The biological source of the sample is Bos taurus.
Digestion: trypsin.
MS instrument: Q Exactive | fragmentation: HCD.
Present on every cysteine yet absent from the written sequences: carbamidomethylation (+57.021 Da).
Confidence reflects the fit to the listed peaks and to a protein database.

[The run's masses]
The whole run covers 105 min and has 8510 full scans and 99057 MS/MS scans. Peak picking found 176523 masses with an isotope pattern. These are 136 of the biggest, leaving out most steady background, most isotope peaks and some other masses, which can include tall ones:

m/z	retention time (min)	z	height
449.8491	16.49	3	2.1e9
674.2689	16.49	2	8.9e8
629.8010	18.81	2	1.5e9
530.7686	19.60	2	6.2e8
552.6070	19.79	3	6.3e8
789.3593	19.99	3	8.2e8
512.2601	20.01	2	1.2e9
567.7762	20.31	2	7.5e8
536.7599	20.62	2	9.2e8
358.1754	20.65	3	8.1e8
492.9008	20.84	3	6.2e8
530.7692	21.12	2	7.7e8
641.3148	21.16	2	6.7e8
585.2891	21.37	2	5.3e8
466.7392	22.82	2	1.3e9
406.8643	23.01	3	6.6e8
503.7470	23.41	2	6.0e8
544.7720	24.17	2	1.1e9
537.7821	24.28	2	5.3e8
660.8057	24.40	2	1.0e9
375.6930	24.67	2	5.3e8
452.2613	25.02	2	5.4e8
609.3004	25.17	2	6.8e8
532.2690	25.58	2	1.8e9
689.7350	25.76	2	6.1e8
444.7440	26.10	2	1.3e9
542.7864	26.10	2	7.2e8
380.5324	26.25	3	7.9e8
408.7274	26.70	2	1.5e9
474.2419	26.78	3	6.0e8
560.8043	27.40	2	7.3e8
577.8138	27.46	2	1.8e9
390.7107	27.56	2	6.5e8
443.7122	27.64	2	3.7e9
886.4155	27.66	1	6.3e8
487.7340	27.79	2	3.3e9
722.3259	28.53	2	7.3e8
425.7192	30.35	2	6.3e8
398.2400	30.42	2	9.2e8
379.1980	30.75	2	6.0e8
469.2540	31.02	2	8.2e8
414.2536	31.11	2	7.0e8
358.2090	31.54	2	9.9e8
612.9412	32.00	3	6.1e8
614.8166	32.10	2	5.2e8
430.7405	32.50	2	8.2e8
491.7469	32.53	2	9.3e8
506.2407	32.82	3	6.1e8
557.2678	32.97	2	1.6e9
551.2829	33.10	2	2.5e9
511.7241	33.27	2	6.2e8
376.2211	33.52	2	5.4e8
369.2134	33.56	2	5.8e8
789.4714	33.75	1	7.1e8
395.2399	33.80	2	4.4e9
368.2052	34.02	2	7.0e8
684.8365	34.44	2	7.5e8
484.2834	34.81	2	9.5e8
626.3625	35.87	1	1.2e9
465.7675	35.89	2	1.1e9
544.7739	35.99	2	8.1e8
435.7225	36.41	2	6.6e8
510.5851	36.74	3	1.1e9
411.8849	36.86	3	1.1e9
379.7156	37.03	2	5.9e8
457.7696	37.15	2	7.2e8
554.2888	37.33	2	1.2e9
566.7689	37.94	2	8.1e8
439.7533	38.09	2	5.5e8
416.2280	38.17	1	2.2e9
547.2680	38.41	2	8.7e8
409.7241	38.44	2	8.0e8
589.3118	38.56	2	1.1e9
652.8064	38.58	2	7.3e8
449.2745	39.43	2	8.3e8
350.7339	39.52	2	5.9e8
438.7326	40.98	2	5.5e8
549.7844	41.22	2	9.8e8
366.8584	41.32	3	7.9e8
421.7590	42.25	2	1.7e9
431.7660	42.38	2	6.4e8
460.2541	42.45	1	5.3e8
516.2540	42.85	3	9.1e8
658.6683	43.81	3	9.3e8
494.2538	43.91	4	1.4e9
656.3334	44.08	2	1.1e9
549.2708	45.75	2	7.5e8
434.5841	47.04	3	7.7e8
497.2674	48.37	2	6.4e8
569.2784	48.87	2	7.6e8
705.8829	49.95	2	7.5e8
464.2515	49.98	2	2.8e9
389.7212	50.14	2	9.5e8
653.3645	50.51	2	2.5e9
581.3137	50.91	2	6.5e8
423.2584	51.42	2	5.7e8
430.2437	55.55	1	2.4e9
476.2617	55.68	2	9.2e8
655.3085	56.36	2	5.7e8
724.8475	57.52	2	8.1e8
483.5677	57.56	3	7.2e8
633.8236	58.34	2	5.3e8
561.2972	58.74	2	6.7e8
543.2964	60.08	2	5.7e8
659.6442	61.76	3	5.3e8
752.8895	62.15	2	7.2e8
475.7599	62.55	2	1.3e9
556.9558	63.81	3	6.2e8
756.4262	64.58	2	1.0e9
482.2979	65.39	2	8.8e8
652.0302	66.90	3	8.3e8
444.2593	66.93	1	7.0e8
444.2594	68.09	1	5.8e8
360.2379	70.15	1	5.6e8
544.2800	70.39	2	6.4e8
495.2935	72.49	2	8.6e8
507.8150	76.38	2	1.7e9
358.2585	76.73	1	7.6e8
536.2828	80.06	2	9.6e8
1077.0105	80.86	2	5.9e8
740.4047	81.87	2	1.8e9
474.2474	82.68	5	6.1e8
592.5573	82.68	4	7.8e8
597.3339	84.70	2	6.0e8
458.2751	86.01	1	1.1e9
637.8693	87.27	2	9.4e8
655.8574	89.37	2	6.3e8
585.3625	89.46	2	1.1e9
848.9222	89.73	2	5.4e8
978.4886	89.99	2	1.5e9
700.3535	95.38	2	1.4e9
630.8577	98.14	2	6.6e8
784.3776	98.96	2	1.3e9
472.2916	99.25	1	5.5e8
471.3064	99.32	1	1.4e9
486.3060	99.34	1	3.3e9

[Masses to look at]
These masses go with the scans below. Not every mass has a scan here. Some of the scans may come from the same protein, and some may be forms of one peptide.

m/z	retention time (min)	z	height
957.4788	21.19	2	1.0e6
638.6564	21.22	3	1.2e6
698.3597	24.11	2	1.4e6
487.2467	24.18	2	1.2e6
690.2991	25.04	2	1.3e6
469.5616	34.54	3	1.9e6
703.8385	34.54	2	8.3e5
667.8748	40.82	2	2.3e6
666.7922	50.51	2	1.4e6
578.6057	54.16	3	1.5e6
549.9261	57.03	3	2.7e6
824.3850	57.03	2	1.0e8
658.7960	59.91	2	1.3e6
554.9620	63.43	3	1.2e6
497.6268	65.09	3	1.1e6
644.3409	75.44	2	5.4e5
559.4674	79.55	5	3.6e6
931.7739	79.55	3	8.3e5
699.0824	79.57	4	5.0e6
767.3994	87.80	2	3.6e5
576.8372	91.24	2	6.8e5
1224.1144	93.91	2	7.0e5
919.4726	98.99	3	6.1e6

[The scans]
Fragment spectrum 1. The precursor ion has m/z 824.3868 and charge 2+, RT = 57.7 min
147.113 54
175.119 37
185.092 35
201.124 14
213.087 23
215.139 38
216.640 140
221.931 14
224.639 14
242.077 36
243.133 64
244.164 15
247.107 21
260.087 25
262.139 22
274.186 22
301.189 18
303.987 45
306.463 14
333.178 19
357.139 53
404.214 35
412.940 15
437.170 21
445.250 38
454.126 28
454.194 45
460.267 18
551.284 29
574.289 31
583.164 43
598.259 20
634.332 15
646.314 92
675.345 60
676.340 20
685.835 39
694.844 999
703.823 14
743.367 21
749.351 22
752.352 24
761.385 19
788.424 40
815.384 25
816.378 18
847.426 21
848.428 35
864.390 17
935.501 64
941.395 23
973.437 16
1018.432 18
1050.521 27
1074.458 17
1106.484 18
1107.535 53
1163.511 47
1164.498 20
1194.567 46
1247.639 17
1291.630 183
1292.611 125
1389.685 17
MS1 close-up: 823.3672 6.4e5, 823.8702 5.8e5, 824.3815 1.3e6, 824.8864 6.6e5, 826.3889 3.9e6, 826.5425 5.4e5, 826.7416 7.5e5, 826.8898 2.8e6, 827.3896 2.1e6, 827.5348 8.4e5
Peptide call: ELIEGNQDDSSWVR
Confidence: probable, 90%
Assigned peaks: 175.119 -> y1; 215.139 -> a2; 243.133 -> b2; 274.186 -> y2; 460.267 -> y3; 634.332 -> y5; 749.351 -> y6; 815.384 -> precursor-H2O 2+; 864.390 -> y7; 1106.484 -> y9; 1163.511 -> y10

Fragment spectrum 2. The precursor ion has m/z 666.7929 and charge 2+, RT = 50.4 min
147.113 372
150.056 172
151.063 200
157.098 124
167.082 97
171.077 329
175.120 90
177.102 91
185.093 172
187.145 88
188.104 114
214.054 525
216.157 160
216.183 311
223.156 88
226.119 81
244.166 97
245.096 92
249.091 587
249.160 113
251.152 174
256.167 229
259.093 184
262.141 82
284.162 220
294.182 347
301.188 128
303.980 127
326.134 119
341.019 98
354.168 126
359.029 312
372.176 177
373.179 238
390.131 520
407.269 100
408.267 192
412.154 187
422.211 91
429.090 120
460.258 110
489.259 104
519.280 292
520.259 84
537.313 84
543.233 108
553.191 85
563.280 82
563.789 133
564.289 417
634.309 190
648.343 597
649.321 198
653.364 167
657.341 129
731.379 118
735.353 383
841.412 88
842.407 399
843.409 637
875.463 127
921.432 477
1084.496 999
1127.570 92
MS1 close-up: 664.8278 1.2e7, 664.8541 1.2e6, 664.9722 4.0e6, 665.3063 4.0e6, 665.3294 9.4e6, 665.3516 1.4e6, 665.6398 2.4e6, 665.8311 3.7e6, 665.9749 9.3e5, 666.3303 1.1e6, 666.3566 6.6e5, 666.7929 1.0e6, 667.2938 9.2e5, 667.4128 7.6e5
Peptide call: TM(ox)YWTDSGLDK
Confidence: secure, 99%
Assigned peaks: 147.113 -> y1; 185.093 -> b2-CH4SO; 249.091 -> b2; 262.141 -> y2; 412.154 -> b3; 519.280 -> y5; 634.309 -> y6; 735.353 -> y7; 921.432 -> y8; 1084.496 -> y9

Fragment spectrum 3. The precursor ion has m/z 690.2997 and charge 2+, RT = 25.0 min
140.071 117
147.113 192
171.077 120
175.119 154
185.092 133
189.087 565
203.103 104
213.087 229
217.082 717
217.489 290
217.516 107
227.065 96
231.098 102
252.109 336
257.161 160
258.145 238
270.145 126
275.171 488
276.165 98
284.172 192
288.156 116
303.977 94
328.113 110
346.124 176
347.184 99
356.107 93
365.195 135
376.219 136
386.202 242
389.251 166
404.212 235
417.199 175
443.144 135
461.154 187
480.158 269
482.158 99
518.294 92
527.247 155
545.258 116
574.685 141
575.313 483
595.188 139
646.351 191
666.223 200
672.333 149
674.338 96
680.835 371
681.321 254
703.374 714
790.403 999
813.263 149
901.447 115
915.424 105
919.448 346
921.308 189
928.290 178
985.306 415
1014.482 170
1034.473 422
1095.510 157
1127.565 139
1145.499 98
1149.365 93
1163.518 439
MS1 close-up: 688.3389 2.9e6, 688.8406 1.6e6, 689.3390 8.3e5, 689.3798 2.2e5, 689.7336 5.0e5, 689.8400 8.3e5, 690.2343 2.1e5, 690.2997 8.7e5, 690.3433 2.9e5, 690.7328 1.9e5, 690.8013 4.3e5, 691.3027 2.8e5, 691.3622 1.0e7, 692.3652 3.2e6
Peptide call: SEEDESGAGELTR
Confidence: secure, 99%
Assigned peaks: 175.119 -> y1; 189.087 -> a2; 217.082 -> b2; 276.165 -> y2; 328.113 -> b3-H2O; 346.124 -> b3; 389.251 -> y3; 443.144 -> b4-H2O; 461.154 -> b4; 518.294 -> y4; 575.313 -> y5; 646.351 -> y6; 703.374 -> y7; 790.403 -> y8; 919.448 -> y9; 1034.473 -> y10; 1145.499 -> y11-H2O; 1163.518 -> y11

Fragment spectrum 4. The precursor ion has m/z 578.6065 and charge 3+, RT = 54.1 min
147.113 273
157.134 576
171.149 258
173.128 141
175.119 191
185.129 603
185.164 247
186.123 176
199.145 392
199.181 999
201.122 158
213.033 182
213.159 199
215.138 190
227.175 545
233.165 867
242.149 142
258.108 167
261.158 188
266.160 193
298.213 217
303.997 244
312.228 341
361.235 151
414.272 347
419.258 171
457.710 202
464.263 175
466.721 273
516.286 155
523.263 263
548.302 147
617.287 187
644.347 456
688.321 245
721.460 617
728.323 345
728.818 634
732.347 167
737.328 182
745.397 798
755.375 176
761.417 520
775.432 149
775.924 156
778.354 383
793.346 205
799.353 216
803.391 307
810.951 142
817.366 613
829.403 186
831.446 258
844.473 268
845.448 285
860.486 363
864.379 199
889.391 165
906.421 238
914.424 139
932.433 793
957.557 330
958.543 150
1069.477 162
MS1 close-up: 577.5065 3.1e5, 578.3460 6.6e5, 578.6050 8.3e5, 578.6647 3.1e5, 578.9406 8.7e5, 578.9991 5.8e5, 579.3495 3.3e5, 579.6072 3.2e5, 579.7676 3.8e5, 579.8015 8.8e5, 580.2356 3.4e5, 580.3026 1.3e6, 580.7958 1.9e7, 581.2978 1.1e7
Peptide call: FLQEFYQDDESGKK
Confidence: secure, 99%
Assigned peaks: 147.113 -> y1; 233.165 -> a2; 261.158 -> b2; 419.258 -> y4; 548.302 -> y5; 728.323 -> y12-H2O 2+; 728.818 -> y12-NH3 2+; 737.328 -> y12 2+; 778.354 -> y7; 889.391 -> y8-NH3; 906.421 -> y8; 1069.477 -> y9
Probably mixed in: VVLVTGAGGGLGR (2+, m/z 578.35): 175.119 -> y1; 199.145 -> b2; 312.228 -> b3; 516.286 -> y6; 644.347 -> y8; 745.397 -> y9

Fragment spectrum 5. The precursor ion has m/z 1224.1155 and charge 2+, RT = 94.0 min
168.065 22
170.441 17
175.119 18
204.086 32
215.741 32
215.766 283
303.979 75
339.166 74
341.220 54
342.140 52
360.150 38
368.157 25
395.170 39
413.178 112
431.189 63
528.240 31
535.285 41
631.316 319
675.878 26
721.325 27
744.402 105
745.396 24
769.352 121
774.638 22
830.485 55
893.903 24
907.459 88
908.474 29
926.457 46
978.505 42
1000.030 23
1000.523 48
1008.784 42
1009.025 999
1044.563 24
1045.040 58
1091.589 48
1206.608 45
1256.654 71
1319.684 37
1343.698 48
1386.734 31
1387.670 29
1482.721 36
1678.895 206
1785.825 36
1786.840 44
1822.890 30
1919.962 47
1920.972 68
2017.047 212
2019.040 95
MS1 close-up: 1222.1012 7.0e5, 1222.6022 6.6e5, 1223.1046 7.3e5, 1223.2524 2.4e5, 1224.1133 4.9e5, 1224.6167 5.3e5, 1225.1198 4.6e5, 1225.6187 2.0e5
Peptide call: SGGSAAPPGSPVYLDLAYLPSGGSAR
Confidence: probable, 90%
Assigned peaks: 175.119 -> y1; 339.166 -> int PPGS; 342.140 -> b5-H2O; 360.150 -> b5; 413.178 -> b6-H2O; 431.189 -> b6; 528.240 -> b7; 535.285 -> int PPGSPV; 631.316 -> y7; 744.402 -> y8; 769.352 -> b10; 907.459 -> y9; 978.505 -> y10; 1000.030 -> y20-H2O 2+; 1000.523 -> y20-NH3 2+; 1009.025 -> y20 2+; 1091.589 -> y11; 1206.608 -> y12; 1319.684 -> y13; 1678.895 -> y16; 1919.962 -> y19; 1920.972 -> y19 isotope; 2017.047 -> y20

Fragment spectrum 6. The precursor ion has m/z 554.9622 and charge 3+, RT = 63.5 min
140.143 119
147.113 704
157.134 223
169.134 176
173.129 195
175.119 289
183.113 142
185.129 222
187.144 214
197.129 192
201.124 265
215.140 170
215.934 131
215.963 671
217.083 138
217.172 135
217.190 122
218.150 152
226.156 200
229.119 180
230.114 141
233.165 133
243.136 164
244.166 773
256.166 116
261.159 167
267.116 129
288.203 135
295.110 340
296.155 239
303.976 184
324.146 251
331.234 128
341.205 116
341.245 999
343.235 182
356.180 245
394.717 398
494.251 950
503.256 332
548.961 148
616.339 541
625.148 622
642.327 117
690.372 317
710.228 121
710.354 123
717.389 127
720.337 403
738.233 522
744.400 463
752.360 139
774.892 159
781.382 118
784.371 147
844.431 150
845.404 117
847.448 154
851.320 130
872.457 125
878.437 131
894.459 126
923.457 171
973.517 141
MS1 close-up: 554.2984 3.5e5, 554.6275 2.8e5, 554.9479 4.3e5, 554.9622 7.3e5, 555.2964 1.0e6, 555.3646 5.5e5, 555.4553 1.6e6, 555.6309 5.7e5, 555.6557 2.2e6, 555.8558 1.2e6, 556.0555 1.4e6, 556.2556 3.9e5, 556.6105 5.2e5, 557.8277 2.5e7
Peptide call: HWAVPVTQQLNVDR
Confidence: secure, 99%
Assigned peaks: 175.119 -> y1; 296.155 -> b5 2+; 324.146 -> b2; 494.251 -> b4; 503.256 -> y4; 548.961 -> precursor-H2O 3+; 616.339 -> y5; 690.372 -> b6; 744.400 -> y6; 872.457 -> y7; 973.517 -> y8

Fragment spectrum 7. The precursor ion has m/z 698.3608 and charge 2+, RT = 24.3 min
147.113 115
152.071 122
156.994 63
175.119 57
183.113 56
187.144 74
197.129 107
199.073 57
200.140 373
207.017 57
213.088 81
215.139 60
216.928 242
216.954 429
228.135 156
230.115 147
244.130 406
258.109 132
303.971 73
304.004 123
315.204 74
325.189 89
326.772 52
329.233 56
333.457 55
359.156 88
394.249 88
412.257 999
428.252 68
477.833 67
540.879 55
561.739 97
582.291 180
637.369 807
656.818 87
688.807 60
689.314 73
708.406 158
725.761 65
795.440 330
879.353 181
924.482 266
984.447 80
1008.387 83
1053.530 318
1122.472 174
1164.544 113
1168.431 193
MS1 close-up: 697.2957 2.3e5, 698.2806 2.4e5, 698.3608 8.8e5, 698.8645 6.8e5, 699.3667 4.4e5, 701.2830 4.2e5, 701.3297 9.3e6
Peptide call: ITQEESAPGAPPAK
Confidence: secure, 99%
Assigned peaks: 147.113 -> y1; 187.144 -> a2; 197.129 -> b2-H2O; 200.140 -> y2-H2O; 215.139 -> b2; 230.115 -> int TQ; 258.109 -> int QE; 315.204 -> y3; 325.189 -> b3-H2O; 359.156 -> int TQE; 394.249 -> y4-H2O; 412.257 -> y4; 582.291 -> y12-H2O 2+; 637.369 -> y7; 708.406 -> y8; 795.440 -> y9; 924.482 -> y10; 1053.530 -> y11

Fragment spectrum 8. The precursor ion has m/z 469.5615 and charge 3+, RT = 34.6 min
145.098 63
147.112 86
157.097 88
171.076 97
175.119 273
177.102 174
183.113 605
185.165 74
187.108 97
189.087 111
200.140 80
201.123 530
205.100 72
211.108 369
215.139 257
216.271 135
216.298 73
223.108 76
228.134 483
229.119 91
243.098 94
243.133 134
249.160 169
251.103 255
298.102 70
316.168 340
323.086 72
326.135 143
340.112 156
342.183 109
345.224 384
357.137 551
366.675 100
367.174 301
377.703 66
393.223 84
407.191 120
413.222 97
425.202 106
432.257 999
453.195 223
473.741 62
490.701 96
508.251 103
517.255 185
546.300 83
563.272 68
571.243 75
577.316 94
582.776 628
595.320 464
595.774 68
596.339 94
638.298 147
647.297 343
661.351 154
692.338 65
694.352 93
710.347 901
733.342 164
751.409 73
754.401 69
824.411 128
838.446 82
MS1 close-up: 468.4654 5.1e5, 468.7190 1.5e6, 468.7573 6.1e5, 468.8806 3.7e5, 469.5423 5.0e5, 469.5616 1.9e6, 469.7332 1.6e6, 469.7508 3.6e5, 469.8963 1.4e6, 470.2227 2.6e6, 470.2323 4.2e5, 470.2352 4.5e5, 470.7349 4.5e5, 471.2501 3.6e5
Peptide call: IEMSSLDGENRR
Confidence: secure, 99%
Assigned peaks: 175.119 -> y1; 215.139 -> a2; 243.133 -> b2; 316.168 -> y5 2+; 473.741 -> y8 2+; 508.251 -> y9-H2O 2+; 517.255 -> y9 2+; 582.776 -> y10 2+; 638.298 -> y11-H2O 2+; 647.297 -> y11 2+

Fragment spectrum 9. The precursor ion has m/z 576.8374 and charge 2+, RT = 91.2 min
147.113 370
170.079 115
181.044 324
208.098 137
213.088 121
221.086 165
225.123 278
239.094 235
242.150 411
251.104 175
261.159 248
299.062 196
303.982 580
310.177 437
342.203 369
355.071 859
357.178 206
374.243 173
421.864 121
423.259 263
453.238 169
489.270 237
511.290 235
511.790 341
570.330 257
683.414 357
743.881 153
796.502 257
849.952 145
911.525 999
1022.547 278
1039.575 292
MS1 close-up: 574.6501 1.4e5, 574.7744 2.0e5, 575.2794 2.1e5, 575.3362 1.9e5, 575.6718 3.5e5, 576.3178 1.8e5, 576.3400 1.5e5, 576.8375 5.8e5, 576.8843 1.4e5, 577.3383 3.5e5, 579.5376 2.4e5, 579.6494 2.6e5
Peptide call: IQDILFLYK
Confidence: secure, 99%
Assigned peaks: 147.113 -> y1; 225.123 -> b2-NH3; 242.150 -> b2; 261.159 -> int LF; 310.177 -> y2; 342.203 -> int DIL; 357.178 -> b3; 374.243 -> int ILF; 423.259 -> y3; 453.238 -> b4-NH3; 489.270 -> int DILF; 511.290 -> y8-H2O 2+; 570.330 -> y4; 683.414 -> y5; 796.502 -> y6; 911.525 -> y7; 1022.547 -> y8-NH3; 1039.575 -> y8

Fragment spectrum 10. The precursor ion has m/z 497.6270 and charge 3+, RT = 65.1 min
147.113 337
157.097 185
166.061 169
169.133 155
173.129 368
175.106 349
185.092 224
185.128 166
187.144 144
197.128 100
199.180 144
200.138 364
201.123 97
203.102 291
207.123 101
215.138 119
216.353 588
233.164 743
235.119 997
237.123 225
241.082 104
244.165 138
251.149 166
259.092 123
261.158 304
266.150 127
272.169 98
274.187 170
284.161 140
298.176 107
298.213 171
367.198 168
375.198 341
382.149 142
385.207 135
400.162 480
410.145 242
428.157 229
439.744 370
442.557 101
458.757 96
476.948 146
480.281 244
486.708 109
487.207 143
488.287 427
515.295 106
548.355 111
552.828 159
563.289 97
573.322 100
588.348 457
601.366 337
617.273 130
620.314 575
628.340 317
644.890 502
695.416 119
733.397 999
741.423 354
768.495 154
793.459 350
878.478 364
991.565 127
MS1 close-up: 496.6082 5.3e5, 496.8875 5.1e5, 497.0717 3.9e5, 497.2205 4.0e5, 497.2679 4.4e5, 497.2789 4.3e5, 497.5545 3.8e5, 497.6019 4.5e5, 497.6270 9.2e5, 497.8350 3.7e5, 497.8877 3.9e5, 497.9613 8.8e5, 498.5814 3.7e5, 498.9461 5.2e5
Peptide call: TTLALLHLSSGHLK
Confidence: secure, 99%
Assigned peaks: 147.113 -> y1; 175.106 -> a2; 185.092 -> b2-H2O; 203.102 -> b2; 298.176 -> b3-H2O; 298.213 -> int LAL; 439.744 -> y8 2+; 552.828 -> y10 2+; 588.348 -> y11 2+; 628.340 -> y6; 644.890 -> y12 2+; 695.416 -> y13 2+; 741.423 -> y7; 878.478 -> y8; 991.565 -> y9

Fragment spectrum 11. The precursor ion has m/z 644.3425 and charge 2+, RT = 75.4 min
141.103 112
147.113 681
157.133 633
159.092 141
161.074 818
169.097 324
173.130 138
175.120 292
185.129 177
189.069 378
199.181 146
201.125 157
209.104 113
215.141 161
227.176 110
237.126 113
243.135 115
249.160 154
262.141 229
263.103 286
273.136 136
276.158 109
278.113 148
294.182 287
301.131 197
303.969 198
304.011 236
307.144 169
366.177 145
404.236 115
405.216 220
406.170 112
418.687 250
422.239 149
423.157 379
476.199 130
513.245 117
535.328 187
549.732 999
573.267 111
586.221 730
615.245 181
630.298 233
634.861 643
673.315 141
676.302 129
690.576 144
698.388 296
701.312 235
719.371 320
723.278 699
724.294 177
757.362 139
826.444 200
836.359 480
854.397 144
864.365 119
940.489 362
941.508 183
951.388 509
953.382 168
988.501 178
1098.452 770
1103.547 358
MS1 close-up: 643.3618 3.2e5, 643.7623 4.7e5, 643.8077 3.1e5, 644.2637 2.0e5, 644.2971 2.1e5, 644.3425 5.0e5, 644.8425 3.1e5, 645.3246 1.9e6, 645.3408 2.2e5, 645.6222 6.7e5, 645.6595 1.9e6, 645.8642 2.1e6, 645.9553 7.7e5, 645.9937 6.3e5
Peptide call: ALYNQYLQFK
Confidence: secure, 99%
Assigned peaks: 147.113 -> y1; 157.133 -> a2; 185.129 -> b2; 294.182 -> y2; 405.216 -> y3-NH3; 406.170 -> int YNQ; 422.239 -> y3; 535.328 -> y4; 573.267 -> b5-NH3; 698.388 -> y5; 826.444 -> y6; 940.489 -> y7; 1103.547 -> y8

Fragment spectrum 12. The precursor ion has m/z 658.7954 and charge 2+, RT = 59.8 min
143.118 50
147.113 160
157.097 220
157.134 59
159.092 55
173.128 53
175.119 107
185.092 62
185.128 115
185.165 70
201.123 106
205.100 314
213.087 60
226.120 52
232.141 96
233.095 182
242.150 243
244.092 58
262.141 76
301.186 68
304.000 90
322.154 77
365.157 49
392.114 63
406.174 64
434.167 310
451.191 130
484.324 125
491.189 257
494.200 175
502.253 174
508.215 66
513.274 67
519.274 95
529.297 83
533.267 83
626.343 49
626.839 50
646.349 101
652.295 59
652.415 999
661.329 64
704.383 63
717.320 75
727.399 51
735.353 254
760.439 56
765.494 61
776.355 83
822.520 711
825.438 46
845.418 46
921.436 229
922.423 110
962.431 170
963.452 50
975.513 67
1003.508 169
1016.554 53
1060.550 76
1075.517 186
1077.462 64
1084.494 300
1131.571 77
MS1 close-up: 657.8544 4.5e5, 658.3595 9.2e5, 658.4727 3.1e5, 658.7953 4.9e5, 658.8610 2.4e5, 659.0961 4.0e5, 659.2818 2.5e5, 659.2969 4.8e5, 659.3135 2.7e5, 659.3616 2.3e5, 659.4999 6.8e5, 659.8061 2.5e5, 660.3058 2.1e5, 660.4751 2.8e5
Relative to scan 2, this peptide measures about 16.00 Da lighter. The peaks in common include scan 2's y1, y2, y5, y7, y8 and y9. Shifted by that mass: scan 2's b2 to 233.095.
Peptide call: TMYWTDSGLDK
Confidence: secure, 99%
Assigned peaks: 147.113 -> y1; 159.092 -> W immonium; 205.100 -> a2; 233.095 -> b2; 262.141 -> y2; 502.253 -> y5-NH3; 519.274 -> y5; 735.353 -> y7; 921.436 -> y8; 1084.494 -> y9
Probably mixed in: LQIWDTAGQER (2+, m/z 658.83): 175.119 -> y1; 242.150 -> b2; 661.329 -> y6; 776.355 -> y7; 962.431 -> y8; 1075.517 -> y9

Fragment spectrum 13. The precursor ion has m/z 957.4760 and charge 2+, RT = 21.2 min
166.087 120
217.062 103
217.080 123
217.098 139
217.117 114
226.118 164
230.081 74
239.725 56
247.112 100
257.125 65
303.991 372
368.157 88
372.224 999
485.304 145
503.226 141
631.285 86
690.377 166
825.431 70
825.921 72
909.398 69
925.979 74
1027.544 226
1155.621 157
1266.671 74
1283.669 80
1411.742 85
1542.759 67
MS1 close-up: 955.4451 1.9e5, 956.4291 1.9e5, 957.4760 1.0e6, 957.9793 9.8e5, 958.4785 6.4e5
Peptide call: VM(ox)QQQQQASQQQLPQK
Confidence: probable, 90%
Assigned peaks: 226.118 -> int PQ; 247.112 -> b2; 257.125 -> int QQ; 372.224 -> y3; 485.304 -> y4; 503.226 -> b4; 631.285 -> b5; 825.431 -> y14-H2O 2+; 825.921 -> y14-NH3 2+; 1027.544 -> y9; 1155.621 -> y10; 1283.669 -> y11; 1411.742 -> y12; 1542.759 -> b13

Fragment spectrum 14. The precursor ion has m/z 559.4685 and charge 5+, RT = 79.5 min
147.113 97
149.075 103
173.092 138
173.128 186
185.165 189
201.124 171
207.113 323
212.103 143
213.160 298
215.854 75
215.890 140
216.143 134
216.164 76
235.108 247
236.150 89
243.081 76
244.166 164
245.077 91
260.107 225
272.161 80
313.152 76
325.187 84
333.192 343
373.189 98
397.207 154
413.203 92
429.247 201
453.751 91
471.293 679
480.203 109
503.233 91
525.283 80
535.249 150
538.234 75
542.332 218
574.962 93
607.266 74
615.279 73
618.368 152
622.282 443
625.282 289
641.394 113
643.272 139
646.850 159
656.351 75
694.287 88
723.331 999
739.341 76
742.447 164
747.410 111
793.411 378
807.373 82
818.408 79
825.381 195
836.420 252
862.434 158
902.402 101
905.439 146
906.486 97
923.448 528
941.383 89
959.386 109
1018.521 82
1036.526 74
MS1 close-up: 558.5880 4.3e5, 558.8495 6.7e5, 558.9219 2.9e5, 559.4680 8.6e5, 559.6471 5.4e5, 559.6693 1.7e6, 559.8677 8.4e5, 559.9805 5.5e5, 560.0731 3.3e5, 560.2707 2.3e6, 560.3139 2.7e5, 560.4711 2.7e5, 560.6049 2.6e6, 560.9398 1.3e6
Peptide call: LGDHGYDNSLPSMNPFLAAHGPAFHK
Confidence: probable, 90%
Assigned peaks: 147.113 -> y1; 212.103 -> b4 2+; 397.207 -> y7 2+; 646.850 -> y12 2+; 656.351 -> y6; 793.411 -> y7; 941.383 -> b9-H2O; 959.386 -> b9; 1018.521 -> y19 2+
Probably mixed in: YAASSYLSLTSSDWK (3+, m/z 560.27): 235.108 -> b2; 333.192 -> y2; 535.249 -> y4; 622.282 -> y5; 643.272 -> b6; 723.331 -> y6; 836.420 -> y7; 923.448 -> y8; 1036.526 -> y9

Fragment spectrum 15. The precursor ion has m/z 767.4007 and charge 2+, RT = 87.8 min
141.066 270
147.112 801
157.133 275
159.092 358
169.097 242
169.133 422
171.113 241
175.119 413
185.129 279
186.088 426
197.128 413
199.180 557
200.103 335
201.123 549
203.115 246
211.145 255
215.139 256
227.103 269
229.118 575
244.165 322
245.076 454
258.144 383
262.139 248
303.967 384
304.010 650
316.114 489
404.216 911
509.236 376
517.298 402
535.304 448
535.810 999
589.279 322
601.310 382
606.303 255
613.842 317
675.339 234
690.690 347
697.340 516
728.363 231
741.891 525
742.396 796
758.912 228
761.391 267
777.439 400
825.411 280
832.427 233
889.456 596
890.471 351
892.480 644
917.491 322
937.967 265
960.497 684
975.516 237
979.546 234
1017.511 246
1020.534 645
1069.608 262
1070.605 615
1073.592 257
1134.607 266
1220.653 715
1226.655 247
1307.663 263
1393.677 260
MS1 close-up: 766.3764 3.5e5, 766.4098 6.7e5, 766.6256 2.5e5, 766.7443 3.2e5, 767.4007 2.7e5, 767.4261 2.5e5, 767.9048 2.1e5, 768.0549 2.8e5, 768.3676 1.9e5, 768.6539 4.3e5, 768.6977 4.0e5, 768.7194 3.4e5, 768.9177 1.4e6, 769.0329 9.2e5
Peptide call: GGAQSLQDFLIGAEK
Confidence: secure, 99%
Assigned peaks: 147.112 -> y1; 186.088 -> b3; 258.144 -> y2-H2O; 404.216 -> y4; 517.298 -> y5; 892.480 -> y8; 1017.511 -> b10; 1020.534 -> y9; 1220.653 -> y11

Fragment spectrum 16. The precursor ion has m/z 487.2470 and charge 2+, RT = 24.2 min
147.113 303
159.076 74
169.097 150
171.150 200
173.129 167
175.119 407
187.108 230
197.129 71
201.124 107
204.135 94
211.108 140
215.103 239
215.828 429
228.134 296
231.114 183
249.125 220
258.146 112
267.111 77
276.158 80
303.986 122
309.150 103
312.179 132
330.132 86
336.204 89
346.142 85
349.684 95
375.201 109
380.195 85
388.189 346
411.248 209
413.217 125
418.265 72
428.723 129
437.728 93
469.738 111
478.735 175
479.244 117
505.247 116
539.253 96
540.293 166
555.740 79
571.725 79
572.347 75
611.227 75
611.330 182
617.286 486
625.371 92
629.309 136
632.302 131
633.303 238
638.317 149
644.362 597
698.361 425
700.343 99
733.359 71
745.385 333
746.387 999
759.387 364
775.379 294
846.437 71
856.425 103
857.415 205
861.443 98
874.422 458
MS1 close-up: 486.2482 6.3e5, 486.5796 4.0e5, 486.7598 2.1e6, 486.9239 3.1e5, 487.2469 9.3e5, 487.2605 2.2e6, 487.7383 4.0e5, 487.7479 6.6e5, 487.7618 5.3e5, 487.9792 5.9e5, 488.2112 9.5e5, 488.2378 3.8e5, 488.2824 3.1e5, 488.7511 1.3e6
Peptide call: VDDPETAVK
Confidence: secure, 99%
Assigned peaks: 147.113 -> y1; 187.108 -> a2; 201.124 -> y4-NH3 2+; 215.103 -> b2; 330.132 -> b3; 380.195 -> y7 2+; 418.265 -> y4; 478.735 -> precursor-NH3 2+; 644.362 -> y6; 759.387 -> y7; 874.422 -> y8
Probably mixed in: EFSAEVHR (2+, m/z 487.74): 175.119 -> y1; 312.179 -> y2; 411.248 -> y3; 540.293 -> y4; 611.330 -> y5; 698.361 -> y6

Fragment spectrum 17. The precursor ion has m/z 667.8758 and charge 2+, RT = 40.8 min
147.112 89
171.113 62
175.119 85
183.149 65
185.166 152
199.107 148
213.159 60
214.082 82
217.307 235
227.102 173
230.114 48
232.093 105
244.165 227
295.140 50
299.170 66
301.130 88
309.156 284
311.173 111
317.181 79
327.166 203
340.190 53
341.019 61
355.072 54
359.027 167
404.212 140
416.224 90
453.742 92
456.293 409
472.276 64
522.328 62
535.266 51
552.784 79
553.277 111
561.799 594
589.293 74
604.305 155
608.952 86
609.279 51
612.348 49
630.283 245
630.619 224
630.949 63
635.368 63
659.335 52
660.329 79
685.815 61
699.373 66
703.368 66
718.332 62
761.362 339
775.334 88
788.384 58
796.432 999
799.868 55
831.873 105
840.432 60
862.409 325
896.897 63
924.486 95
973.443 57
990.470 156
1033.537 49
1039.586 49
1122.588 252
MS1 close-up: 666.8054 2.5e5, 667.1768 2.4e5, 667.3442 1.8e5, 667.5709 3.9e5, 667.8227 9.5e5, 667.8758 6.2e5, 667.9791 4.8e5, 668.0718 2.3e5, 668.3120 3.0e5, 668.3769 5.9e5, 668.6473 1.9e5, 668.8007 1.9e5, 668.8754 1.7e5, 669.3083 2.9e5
Peptide call: VLPTQPSPVGPSR
Confidence: secure, 99%
Assigned peaks: 175.119 -> y1; 185.166 -> a2; 213.159 -> b2; 309.156 -> int PTQ-H2O; 327.166 -> int PTQ; 416.224 -> y4; 453.742 -> y9-H2O 2+; 553.277 -> y11-NH3 2+; 561.799 -> y11 2+; 612.348 -> y6; 699.373 -> y7; 796.432 -> y8; 924.486 -> y9; 1122.588 -> y11

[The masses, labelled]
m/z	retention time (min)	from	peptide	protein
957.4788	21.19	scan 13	VM(ox)QQQQQASQQQLPQK	SF3A1
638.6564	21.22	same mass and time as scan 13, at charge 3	VM(ox)QQQQQASQQQLPQK	SF3A1
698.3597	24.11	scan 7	ITQEESAPGAPPAK	FYB1
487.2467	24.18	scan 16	VDDPETAVK	Acyl-CoA dehydrogenase family member 10 (A0AAA9TJ26)
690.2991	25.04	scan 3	SEEDESGAGELTR	MCM7
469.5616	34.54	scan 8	IEMSSLDGENRR	NID2
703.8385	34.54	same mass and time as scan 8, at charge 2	IEMSSLDGENRR	NID2
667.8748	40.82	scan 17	VLPTQPSPVGPSR	EMC1
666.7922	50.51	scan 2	TM(ox)YWTDSGLDK	NID2
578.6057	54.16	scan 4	FLQEFYQDDESGKK	MCM7
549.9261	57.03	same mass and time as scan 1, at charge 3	ELIEGNQDDSSWVR	DST
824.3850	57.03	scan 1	ELIEGNQDDSSWVR	DST
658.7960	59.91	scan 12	TMYWTDSGLDK	NID2
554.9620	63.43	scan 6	HWAVPVTQQLNVDR	NID2
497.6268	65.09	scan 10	TTLALLHLSSGHLK	EMC1
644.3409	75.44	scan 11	ALYNQYLQFK	DST
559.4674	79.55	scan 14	LGDHGYDNSLPSMNPFLAAHGPAFHK	ENPP4
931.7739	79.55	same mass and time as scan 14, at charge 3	LGDHGYDNSLPSMNPFLAAHGPAFHK	ENPP4
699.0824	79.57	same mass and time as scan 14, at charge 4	LGDHGYDNSLPSMNPFLAAHGPAFHK	ENPP4
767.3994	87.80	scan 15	GGAQSLQDFLIGAEK	DST
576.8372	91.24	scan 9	IQDILFLYK	FAM234A
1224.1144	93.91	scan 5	SGGSAAPPGSPVYLDLAYLPSGGSAR	MAP1S
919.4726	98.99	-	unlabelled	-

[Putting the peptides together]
- Scans 1, 11 and 15: 3 peptides of Dystonin (DST, A0AAA9SCC2). These scans cover residues 404-413, 2564-2578 and 6962-6975 of its 7665 residues.
- Scans 2, 6, 8 and 12: 3 peptides of Nidogen-2 (NID2, A7E306). These scans cover residues 724-737, 1130-1140 and 1186-1197 of its 1305 residues.
- Scans 3 and 4: 2 peptides of DNA replication licensing factor MCM7 (MCM7, Q3ZBH9). These scans cover residues 16-29 and 309-321 of its 719 residues.
- Scans 10 and 17: 2 peptides of ER membrane protein complex subunit 1 (EMC1, A0A3Q1M901). These scans cover residues 190-203 and 317-329 of its 1036 residues.